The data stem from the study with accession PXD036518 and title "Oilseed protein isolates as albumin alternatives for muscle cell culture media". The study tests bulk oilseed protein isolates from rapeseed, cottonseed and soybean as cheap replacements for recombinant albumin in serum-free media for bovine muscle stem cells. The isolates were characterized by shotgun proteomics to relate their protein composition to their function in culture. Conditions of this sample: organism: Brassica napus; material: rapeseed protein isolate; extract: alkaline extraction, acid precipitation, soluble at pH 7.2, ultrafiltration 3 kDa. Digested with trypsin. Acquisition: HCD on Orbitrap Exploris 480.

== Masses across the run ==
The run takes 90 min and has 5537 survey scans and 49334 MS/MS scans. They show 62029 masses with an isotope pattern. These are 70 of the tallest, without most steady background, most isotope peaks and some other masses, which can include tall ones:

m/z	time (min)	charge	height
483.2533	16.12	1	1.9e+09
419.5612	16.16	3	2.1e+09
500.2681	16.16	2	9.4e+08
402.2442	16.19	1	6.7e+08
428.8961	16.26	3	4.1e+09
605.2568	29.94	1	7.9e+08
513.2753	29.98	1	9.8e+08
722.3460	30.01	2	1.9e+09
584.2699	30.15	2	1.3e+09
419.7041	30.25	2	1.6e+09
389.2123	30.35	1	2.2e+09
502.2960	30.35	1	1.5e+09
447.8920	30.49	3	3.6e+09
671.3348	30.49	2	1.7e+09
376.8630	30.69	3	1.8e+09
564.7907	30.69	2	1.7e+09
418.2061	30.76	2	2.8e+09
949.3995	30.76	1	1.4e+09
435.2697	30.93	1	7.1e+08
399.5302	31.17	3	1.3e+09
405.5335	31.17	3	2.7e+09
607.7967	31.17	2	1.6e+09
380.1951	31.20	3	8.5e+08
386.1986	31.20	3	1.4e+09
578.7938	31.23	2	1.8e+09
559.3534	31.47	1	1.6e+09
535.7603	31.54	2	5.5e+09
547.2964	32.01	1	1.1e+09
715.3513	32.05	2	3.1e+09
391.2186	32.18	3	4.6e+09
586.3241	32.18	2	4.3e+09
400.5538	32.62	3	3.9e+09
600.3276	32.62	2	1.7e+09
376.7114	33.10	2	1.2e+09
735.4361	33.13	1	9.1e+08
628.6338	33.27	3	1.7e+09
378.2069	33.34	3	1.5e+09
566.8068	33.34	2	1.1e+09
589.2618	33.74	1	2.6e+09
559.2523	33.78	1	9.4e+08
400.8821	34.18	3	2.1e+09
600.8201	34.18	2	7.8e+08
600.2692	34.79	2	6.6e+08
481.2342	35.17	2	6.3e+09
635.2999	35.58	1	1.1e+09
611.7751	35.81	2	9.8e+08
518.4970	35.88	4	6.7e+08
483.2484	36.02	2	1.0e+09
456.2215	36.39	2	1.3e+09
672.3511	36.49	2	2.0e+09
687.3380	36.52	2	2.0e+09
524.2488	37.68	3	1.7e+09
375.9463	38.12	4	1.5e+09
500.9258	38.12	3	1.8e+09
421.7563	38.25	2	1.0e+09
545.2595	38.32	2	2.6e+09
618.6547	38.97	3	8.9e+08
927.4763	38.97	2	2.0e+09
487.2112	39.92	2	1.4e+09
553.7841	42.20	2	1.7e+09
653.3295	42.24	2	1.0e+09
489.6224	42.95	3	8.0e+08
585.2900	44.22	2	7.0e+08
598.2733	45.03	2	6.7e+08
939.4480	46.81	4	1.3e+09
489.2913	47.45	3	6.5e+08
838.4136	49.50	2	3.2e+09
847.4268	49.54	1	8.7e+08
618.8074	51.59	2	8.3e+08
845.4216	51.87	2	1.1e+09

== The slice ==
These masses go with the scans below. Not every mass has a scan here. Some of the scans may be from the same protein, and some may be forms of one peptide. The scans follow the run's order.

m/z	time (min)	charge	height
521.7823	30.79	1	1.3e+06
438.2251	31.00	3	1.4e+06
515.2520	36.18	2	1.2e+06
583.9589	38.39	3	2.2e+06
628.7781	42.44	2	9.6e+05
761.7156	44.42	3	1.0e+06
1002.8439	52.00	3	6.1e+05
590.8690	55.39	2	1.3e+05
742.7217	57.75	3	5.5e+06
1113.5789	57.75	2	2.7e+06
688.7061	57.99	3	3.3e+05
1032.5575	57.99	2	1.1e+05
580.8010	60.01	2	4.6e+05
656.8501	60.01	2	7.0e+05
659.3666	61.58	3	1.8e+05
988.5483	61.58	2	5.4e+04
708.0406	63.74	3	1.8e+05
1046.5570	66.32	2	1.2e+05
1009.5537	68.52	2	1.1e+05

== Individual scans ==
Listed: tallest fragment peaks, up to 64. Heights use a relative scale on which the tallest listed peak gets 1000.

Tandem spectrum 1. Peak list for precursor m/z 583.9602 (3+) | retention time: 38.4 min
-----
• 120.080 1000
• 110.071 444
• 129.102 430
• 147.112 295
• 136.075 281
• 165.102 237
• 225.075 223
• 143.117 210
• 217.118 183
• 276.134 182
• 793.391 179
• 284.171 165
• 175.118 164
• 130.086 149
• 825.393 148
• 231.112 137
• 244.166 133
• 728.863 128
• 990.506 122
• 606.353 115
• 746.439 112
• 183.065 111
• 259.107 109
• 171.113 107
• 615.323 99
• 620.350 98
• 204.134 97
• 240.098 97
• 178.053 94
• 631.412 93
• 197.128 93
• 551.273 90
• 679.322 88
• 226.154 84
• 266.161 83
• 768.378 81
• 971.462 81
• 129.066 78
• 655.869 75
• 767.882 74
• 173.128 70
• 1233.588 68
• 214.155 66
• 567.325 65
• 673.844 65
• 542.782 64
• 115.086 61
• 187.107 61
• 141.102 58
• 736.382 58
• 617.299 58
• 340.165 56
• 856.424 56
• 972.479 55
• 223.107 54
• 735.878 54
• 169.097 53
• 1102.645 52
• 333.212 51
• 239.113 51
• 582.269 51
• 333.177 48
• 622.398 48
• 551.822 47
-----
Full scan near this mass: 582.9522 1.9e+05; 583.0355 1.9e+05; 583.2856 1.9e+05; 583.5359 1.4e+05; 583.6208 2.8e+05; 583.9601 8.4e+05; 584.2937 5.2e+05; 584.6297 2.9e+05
Annotated peaks: y1 +K (147.11), y3 +SV (333.21), y6 +GKL (631.41), y7 +D (746.44), y9 +DE (990.51), y11 +DQ (1233.59), y11++ (617.30), y12++ +L (673.84), b2 +FQ (276.13), y1-H2O (129.10), y1-NH3 (130.09), y10-NH3++ (551.27), y13-H2O++ (728.86), b2-NH3 (259.11), immonium F (120.08)
Ranked matches:
* FQQLDQDEDGKLSVK (prob. 0.99)

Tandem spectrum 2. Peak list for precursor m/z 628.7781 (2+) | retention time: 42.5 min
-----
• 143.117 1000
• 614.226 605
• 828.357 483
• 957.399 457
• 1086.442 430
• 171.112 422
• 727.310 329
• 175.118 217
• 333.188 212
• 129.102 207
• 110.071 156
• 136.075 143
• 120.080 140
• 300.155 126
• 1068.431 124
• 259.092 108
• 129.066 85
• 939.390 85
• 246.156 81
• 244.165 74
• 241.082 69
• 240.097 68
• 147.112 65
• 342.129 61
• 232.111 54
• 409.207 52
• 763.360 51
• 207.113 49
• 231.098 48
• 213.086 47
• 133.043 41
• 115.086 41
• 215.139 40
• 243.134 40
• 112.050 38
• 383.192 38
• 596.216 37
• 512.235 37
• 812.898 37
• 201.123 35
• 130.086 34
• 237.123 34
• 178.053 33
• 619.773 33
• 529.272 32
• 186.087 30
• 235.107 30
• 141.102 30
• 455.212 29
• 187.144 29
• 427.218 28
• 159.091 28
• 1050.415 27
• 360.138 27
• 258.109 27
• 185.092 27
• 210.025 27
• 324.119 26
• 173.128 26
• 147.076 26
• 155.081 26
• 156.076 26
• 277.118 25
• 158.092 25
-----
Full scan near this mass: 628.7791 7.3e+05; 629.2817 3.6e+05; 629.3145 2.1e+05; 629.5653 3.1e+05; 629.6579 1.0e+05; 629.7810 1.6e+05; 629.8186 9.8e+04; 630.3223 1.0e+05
Annotated peaks: no assignments
Ranked matches: no reliable match

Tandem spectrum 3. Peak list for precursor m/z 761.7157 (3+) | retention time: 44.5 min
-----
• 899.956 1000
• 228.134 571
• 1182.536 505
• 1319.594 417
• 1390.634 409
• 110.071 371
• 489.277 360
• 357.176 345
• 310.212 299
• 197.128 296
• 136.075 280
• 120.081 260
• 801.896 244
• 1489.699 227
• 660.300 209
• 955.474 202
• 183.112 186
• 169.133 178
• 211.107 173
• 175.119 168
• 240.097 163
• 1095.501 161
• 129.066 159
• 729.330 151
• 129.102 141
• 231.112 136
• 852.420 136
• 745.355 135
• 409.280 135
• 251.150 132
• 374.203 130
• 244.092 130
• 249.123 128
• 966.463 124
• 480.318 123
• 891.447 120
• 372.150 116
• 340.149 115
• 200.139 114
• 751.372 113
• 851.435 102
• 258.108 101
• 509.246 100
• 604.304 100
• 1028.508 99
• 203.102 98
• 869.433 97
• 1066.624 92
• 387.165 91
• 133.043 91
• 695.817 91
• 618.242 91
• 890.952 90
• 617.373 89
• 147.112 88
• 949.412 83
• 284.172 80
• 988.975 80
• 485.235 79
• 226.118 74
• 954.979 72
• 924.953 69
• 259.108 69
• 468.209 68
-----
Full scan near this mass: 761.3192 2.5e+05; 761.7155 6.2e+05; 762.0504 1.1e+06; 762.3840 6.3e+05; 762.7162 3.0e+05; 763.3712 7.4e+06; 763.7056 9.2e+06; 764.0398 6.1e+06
Annotated peaks: y1 +R (175.12), y5 (489.28), y6 +D (604.30), y7 +F (751.37), y8 +T (852.42), y9 +N (966.46), y10 +E (1095.50), y11 +S (1182.54), y12 +H (1319.59), y12++ (660.30), y13 +A (1390.63), y13++ (695.82), y14 +V (1489.70), y14++ (745.36), y15++ +I (801.90), y16++ +V (851.44), y17++ +P (899.96), y19++ +EQ (1028.51), b2 +LN (228.13), b3 +E (357.18), b4 +Q (485.24), y17-H2O++ (890.95), y17-NH3++ (891.45), y18-H2O++ (954.98), y18-NH3++ (955.47), b2-NH3 (211.11), b3-NH3 (340.15), b4-NH3 (468.21), a2 (200.14), internal PV-CO (169.13), internal PV (197.13), internal QP (226.12), internal TF-H2O (231.11), internal EQ-H2O (240.10), internal NE (244.09), internal TF (249.12), internal EQ (258.11), internal PVI (310.21), internal NEQ (372.15), internal PVIV (409.28), internal PVIVA (480.32), internal PVIVAH (617.37), immonium H (110.07), immonium F (120.08)
Ranked matches:
* LNEQPVIVAHSENTFDGSGIR (prob. 0.99)

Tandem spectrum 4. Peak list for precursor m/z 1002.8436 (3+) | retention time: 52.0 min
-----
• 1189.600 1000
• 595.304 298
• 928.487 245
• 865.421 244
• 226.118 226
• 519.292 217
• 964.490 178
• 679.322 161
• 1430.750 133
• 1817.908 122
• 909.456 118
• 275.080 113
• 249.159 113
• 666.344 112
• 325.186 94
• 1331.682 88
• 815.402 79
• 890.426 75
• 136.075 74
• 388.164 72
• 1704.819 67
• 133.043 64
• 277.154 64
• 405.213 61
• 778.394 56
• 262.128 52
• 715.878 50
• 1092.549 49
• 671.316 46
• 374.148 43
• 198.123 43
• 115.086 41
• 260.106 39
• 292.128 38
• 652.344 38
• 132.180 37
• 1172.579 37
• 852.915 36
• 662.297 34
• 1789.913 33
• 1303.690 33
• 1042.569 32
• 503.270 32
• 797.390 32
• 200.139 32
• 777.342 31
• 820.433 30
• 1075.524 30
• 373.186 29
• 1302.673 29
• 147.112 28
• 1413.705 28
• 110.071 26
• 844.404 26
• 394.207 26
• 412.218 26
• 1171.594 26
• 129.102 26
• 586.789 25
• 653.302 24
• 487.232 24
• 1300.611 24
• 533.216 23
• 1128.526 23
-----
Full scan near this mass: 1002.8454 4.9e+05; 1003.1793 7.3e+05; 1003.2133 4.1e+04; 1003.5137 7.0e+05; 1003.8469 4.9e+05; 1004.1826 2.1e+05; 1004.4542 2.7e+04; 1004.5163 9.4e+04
Annotated peaks: no assignments
Ranked matches: no reliable match

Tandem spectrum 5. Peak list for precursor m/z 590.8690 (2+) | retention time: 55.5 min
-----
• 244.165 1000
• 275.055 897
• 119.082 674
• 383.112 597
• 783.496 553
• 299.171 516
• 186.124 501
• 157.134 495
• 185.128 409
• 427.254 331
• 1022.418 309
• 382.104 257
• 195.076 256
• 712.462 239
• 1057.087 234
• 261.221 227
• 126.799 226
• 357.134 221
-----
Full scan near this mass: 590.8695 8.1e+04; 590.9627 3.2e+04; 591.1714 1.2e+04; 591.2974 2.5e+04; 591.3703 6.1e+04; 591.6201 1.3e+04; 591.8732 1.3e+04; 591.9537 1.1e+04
Annotated peaks: y2 +PK (244.17), y6 (712.46), y7 +A (783.50), b2 +AL (185.13), b3 +N (299.17), a2 (157.13), internal ALEI (427.25)
Ranked matches:
* ALNVALEIIPK (prob. 0.95)

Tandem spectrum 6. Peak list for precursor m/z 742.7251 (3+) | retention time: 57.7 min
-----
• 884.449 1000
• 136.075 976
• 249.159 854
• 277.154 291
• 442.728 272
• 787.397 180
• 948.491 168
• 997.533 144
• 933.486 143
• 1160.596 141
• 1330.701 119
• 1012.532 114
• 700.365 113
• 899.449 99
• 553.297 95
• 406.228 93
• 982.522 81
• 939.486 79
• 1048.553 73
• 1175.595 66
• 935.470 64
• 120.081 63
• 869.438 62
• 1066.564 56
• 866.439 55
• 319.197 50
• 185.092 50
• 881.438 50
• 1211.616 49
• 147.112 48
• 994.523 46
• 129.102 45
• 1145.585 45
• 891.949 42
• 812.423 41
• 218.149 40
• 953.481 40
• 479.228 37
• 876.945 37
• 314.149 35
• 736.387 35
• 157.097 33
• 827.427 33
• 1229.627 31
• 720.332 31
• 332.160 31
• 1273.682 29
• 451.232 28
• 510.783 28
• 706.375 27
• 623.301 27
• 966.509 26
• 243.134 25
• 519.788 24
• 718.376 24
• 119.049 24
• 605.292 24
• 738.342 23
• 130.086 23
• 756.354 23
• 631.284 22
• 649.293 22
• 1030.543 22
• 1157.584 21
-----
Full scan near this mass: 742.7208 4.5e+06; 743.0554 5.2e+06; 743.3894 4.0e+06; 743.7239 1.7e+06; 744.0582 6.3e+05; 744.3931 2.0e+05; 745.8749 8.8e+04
Annotated peaks: y1 +K (147.11), y2 +A (218.15), y3 +T (319.20), y4 +S (406.23), y5 +F (553.30), y6 +F (700.37), y7 +S (787.40), y8 +P (884.45), y8++ (442.73), y9 +L (997.53), y10 +Y (1160.60), y11 +L (1273.68), y12 +G (1330.70), b2 +YI (277.15), b7 (953.48), b8 +L (1066.56), b9 +Y (1229.63), y1-H2O (129.10), y1-NH3 (130.09), y8-H2O (866.44), y16-H2O++ (966.51), b7-H2O (935.47), b8-H2O (1048.55), b9-H2O (1211.62), a2 (249.16), internal PS-CO (157.10), internal PS (185.09), internal IE (243.13), internal PSF-H2O (314.15), internal PSF (332.16), internal PSFF (479.23), immonium F (120.08), immonium Y (136.08)
Ranked matches:
* YIIESK(+162.05)GLYLPSFFSTAK (prob. 0.90)

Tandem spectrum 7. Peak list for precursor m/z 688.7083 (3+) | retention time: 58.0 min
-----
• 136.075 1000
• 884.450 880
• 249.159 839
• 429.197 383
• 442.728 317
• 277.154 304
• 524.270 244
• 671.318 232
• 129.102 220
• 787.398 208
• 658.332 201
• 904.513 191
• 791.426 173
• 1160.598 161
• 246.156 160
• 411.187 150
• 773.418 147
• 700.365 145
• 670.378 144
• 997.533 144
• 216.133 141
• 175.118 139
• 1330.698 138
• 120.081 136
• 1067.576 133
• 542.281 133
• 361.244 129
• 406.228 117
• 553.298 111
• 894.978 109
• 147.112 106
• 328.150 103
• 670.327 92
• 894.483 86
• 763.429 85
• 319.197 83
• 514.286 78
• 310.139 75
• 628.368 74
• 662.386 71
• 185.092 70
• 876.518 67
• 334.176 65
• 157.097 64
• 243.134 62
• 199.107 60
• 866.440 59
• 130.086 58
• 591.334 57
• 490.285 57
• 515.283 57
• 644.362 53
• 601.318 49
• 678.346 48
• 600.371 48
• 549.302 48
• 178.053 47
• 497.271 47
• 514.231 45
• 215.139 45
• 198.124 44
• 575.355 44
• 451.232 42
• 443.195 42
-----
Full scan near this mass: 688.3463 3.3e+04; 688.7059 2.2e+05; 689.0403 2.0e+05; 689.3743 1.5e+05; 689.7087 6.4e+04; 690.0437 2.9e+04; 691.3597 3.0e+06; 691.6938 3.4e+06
Relative to scan 6, this peptide measures about 162.05 Da lighter. Shared peaks include scan 6's y5, y6, y7, y8, y8++, y9, y10 and y12. Moved by the same mass: that scan's b7 to 791.43, b8 to 904.51, b9 to 1067.58.
Annotated peaks: y1 +K (147.11), y3 +TA (319.20), y4 +S (406.23), y5 +F (553.30), y6 +F (700.37), y7 +S (787.40), y8 +P (884.45), y8++ (442.73), y9 +L (997.53), y10 +Y (1160.60), y12 +GL (1330.70), y14++ +SK (773.42), y16++ +IE (894.48), b2 +YI (277.15), b7 (791.43), b8 +L (904.51), b9 +Y (1067.58), y1-H2O (129.10), y1-NH3 (130.09), y8-H2O (866.44), a2 (249.16), a7 (763.43), a8 (876.52), internal PS-CO (157.10), internal PS (185.09), internal SK-H2O (198.12), internal IE-CO (215.14), internal SK (216.13), internal IE (243.13), internal GLY (334.18), immonium F (120.08), immonium Y (136.08), y16++ isotope (894.98)
Ranked matches:
* YIIESKGLYLPSFFSTAK (prob. 0.99)

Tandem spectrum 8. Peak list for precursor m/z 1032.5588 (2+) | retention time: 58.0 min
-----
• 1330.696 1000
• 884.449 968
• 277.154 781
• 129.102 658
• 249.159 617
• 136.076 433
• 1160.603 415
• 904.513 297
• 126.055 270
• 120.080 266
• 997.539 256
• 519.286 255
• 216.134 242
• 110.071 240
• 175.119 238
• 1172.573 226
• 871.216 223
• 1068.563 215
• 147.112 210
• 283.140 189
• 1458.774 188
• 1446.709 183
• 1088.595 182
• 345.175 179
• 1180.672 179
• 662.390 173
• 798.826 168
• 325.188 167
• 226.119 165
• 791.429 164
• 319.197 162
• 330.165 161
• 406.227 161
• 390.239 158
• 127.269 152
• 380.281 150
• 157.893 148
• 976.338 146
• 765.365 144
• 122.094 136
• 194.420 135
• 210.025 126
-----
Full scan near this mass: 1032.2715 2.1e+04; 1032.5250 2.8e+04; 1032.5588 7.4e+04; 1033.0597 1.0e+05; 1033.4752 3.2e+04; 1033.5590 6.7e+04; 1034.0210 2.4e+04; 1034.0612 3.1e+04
Same neutral mass as scan 7, in a different charge state and at about the same time. Shared peaks include scan 7's b8, y1, y3, y4, y8, y9, y10 and y12.
Annotated peaks: y1 +K (147.11), y3 +TA (319.20), y4 +S (406.23), y8 (884.45), y9 +L (997.54), y10 +Y (1160.60), y12 +GL (1330.70), y13 +K (1458.77), b2 +YI (277.15), b3 +I (390.24), b4 +E (519.29), b7 +SKG (791.43), b8 +L (904.51), b10 +YL (1180.67), y1-H2O (129.10), a2 (249.16), internal SK (216.13), internal IES (330.17), internal ESK (345.18), immonium F (120.08), immonium Y (136.08)
Ranked matches:
* YIIESKGLYLPSFFSTAK (prob. 0.99)

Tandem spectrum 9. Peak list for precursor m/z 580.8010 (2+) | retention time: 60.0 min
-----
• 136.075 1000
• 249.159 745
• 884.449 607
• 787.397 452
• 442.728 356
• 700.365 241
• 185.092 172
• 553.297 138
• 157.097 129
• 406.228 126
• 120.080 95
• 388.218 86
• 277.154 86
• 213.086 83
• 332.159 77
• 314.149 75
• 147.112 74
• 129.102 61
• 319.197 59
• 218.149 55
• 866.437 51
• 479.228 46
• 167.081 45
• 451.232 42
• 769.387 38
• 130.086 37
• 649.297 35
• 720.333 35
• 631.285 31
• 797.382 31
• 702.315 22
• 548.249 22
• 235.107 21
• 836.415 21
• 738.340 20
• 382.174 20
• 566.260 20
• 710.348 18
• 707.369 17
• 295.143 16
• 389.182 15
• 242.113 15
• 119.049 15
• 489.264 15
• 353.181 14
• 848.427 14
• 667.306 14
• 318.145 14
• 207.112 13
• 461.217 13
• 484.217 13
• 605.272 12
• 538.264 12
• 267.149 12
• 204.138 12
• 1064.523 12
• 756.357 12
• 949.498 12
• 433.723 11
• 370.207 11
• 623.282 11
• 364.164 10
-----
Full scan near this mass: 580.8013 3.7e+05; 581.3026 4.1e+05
Relative to scan 8, the neutral mass is about 903.52 Da lighter. Recurring here: scan 8's b2, y1, y3, y4 and y8.
Annotated peaks: y1 +K (147.11), y2 +A (218.15), y3 +T (319.20), y4 +S (406.23), y5 +F (553.30), y6 +F (700.37), y7 +S (787.40), y8 +P (884.45), y8++ (442.73), b2 +YL (277.15), y1-H2O (129.10), y1-NH3 (130.09), y4-H2O (388.22), y7-H2O (769.39), y8-H2O (866.44), y8-H2O++ (433.72), a2 (249.16), internal PS-CO (157.10), internal PS-H2O (167.08), internal PS (185.09), internal SF-CO (207.11), internal SF (235.11), internal FF-CO (267.15), internal FF (295.14), internal PSF-H2O (314.15), internal PSF (332.16), internal SFF-H2O (364.16), internal SFF (382.17), internal PSFF (479.23), internal PSFFS (566.26), internal PSFFST (667.31), immonium F (120.08), immonium Y (136.08)
Ranked matches:
* YLPSFFSTAK (prob. 0.99)

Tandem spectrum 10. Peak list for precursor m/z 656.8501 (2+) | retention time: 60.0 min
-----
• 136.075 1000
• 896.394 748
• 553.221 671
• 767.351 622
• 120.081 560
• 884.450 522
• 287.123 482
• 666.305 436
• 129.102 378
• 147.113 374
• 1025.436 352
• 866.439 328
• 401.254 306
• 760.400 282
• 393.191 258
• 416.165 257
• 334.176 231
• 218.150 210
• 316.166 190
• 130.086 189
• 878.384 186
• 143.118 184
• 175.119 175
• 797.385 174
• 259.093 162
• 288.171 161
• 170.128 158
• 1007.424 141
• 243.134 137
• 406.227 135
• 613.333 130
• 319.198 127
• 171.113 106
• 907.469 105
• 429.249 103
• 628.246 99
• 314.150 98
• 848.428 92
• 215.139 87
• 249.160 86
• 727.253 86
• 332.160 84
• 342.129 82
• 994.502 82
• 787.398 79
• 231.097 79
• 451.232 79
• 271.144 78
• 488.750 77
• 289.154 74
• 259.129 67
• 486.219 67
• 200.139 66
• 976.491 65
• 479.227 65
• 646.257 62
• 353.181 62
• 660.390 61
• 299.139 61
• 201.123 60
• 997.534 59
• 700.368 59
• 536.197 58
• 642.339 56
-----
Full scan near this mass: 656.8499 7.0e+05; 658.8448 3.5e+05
Annotated peaks: no assignments
Ranked matches: unassigned

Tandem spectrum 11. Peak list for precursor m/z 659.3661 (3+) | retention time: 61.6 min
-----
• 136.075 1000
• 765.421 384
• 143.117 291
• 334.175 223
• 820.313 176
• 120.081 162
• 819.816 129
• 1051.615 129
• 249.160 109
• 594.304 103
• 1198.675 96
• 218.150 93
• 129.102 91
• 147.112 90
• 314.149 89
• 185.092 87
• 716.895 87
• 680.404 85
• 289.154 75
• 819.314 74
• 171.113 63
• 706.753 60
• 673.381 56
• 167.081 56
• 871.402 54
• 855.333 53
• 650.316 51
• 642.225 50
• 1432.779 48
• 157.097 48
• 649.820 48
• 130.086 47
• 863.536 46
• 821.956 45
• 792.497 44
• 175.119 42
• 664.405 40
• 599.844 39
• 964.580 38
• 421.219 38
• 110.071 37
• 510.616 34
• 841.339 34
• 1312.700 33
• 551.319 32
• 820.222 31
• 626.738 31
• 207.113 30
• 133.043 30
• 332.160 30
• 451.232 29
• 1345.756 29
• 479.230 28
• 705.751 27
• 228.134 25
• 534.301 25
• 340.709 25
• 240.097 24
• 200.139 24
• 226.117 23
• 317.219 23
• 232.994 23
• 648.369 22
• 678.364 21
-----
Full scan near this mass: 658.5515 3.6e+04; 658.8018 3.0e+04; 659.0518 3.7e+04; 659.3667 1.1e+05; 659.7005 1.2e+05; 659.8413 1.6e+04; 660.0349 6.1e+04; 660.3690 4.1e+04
Annotated peaks: y1 +K (147.11), y2 +A (218.15), y3 +V (317.22), y5 +SF (551.32), y6 +L (664.41), y7 +K (792.50), y8 +A (863.54), y9 +T (964.58), y10 +S (1051.62), y11 +F (1198.68), y11++ (599.84), y12 +F (1345.76), y12++ (673.38), y13 +S (1432.78), y13++ (716.90), y14++ +P (765.42), y15++ +L (821.96), b2 +GL (171.11), b3 +Y (334.18), b12 (1312.70), y1-H2O (129.10), y1-NH3 (130.09), y2-H2O (200.14), a2 (143.12), internal PS-CO (157.10), internal PS-H2O (167.08), internal PS (185.09), internal PSF-H2O (314.15), internal PSF (332.16), internal PSFF (479.23), immonium F (120.08), immonium Y (136.08)
Ranked matches:
* GLYLPSFFSTAKLSFVAK (prob. 0.99)

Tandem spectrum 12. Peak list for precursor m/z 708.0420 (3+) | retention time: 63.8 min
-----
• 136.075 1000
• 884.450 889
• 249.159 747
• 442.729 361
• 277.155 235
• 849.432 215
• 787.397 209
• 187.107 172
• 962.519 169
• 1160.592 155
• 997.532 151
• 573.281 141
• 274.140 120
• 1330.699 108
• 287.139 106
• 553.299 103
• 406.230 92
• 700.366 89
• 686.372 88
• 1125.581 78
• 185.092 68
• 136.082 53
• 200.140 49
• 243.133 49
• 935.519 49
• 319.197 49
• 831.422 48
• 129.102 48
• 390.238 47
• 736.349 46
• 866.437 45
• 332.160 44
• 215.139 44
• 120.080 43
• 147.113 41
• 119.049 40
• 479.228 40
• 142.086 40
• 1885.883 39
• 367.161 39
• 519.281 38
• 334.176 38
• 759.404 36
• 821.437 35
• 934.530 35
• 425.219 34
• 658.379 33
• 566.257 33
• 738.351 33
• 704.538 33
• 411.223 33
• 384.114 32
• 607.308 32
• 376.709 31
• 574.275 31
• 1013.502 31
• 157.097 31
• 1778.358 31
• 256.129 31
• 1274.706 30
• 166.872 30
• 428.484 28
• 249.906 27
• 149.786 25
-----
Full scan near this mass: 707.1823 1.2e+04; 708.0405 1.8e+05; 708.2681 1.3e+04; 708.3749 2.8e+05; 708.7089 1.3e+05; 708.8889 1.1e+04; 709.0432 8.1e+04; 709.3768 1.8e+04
Compared with scan 7, this peptide measures about 58.00 Da heavier. Shared peaks include that scan's y5, y6, y7, y8, y8++, y9, y10 and y12. Shifted by that mass: scan 7's b7 to 849.43, b8 to 962.52, b9 to 1125.58.
Annotated peaks: y1 +K (147.11), y3 +TA (319.20), y4 +S (406.23), y5 +F (553.30), y6 +F (700.37), y7 +S (787.40), y8 +P (884.45), y8++ (442.73), y9 +L (997.53), y10 +Y (1160.59), y12 +GL (1330.70), b2 +YI (277.16), b3 +I (390.24), b4 +E (519.28), b7 +SK(+58.01)G (849.43), b7++ (425.22), b8 +L (962.52), b9 +Y (1125.58), y1-H2O (129.10), y2-H2O (200.14), y8-H2O (866.44), b7-H2O (831.42), a2 (249.16), a7 (821.44), internal PS-CO (157.10), internal PS (185.09), internal IE-CO (215.14), internal IE (243.13), internal SK(+58.01)-H2O (256.13), internal SK(+58.01) (274.14), internal PSF (332.16), internal GLY (334.18), internal PSFF (479.23), internal PSFFS (566.26), immonium F (120.08), immonium Y (136.08)
Ranked matches:
* YIIESK(+58.01)GLYLPSFFSTAK (prob. 0.75)

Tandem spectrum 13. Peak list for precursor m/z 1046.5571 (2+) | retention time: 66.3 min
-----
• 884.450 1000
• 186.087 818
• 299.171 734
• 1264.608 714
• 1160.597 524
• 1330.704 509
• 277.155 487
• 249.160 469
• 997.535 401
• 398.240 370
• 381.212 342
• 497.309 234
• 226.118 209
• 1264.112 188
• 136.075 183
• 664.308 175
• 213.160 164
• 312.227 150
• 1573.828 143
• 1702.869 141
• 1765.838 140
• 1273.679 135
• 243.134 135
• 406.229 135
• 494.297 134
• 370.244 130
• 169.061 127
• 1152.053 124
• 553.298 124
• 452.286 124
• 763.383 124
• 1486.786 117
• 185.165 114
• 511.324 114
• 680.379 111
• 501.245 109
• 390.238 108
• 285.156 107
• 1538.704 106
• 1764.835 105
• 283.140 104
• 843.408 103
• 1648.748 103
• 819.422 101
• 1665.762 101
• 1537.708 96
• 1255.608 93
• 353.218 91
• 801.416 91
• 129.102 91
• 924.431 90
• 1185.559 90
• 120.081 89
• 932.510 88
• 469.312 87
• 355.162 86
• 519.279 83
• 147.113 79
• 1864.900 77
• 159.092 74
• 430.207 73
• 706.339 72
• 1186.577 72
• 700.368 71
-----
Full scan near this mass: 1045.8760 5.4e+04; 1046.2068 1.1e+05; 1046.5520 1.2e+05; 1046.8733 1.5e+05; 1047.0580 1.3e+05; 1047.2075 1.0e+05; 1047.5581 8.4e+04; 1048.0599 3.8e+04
Against scan 7, the neutral mass is about 28.00 Da heavier. Recurring here: scan 7's y1, y4, y5, y6, y8, y9, y10 and y12. Shifted by that mass: that scan's b7 to 819.42, b8 to 932.51.
Annotated peaks: y1 +K (147.11), y4 +STA (406.23), y5 +F (553.30), y6 +F (700.37), y8 +PS (884.45), y9 +L (997.54), y10 +Y (1160.60), y11 +L (1273.68), y12 +G (1330.70), y13 +K(+27.99) (1486.79), y14 +S (1573.83), y15 +E (1702.87), b2 +YI (277.16), b3 +I (390.24), b4 +E (519.28), b7 +SK(+27.99)G (819.42), b8 +L (932.51), y1-H2O (129.10), b7-H2O (801.42), a2 (249.16), internal IE (243.13), immonium F (120.08), immonium Y (136.08)
Ranked matches:
* YIIESK(+27.99)GLYLPSFFSTAK (prob. 0.90)

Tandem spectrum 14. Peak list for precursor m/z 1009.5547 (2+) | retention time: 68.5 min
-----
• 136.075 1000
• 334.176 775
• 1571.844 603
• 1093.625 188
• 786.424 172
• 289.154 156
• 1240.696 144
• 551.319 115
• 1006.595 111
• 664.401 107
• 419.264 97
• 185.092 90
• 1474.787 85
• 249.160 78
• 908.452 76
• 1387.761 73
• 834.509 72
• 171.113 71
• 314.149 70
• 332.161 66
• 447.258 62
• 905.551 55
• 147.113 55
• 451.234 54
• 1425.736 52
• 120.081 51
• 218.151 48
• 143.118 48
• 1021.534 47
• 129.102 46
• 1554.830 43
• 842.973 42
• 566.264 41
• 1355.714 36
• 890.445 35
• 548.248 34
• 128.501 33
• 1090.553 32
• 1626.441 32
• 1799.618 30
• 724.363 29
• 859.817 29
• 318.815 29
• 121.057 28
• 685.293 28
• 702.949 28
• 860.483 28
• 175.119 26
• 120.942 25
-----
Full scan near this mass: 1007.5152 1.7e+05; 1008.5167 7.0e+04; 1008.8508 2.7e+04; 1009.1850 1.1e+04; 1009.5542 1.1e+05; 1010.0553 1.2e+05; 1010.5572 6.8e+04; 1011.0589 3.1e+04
Compared with scan 11, the neutral mass is about 42.02 Da heavier. The peaks in common include scan 11's b2, b3, y1, y2, y5 and y6. Shifted by that mass: that scan's y7 to 834.51, y8 to 905.55, y9 to 1006.60, y10 to 1093.63, y11 to 1240.70.
Annotated peaks: y1 +K (147.11), y2 +A (218.15), y5 +SFV (551.32), y6 +L (664.40), y7 +K(+42.01) (834.51), y8 +A (905.55), y9 +T (1006.60), y10 +S (1093.63), y11 +F (1240.70), y12 +F (1387.76), y13 +S (1474.79), y14 +P (1571.84), y14++ (786.42), y15++ +L (842.97), b2 +GL (171.11), b3 +Y (334.18), b4 +L (447.26), b14 (1554.83), y1-H2O (129.10), a2 (143.12), a4 (419.26), internal PS (185.09), internal PSF-H2O (314.15), internal PSF (332.16), internal PSFFS (566.26), immonium F (120.08), immonium Y (136.08)
Ranked matches:
* GLYLPSFFSTAK(+42.01)LSFVAK (prob. 0.90)

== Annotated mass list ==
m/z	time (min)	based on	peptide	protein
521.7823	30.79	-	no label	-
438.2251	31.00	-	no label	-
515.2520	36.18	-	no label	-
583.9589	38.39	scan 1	FQQLDQDEDGKLSVK	EF-hand domain-containing protein (A0ABQ8D604)
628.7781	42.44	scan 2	no label	-
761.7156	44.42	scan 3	LNEQPVIVAHSENTFDGSGIR	EF-hand domain-containing protein (A0ABQ8D604)
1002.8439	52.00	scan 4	no label	-
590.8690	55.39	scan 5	ALNVALEIIPK	EF-hand domain-containing protein (A0ABQ8D604)
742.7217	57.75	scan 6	YIIESK(+162.05)GLYLPSFFSTAK	BnC1
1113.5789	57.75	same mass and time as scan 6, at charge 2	YIIESK(+162.05)GLYLPSFFSTAK	BnC1
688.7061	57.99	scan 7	YIIESKGLYLPSFFSTAK	BnC1
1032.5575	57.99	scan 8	YIIESKGLYLPSFFSTAK	BnC1
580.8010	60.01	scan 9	YLPSFFSTAK	BnC1
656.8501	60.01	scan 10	no label	-
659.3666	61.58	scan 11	GLYLPSFFSTAKLSFVAK	BnC1
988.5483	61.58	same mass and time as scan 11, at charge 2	GLYLPSFFSTAKLSFVAK	BnC1
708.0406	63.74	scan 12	YIIESK(+58.01)GLYLPSFFSTAK (uncertain)	BnC1, if the peptide is right
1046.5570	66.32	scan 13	YIIESK(+27.99)GLYLPSFFSTAK	BnC1
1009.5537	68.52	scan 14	GLYLPSFFSTAK(+42.01)LSFVAK	BnC1

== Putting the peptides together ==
- Scans 1, 3 and 5: 3 peptides of EF-hand domain-containing protein (HID58_024445, A0ABQ8D604). These scans cover residues 39-53, 228-248 and 260-270 of its 377 residues.
- Scans 6, 7, 8, 9, 11, 13 and 14: 3 peptides of Cruciferin BnC1 (BnC1, P33523). These scans cover residues 71-94 of its 490 residues. Scan 12 may belong here too.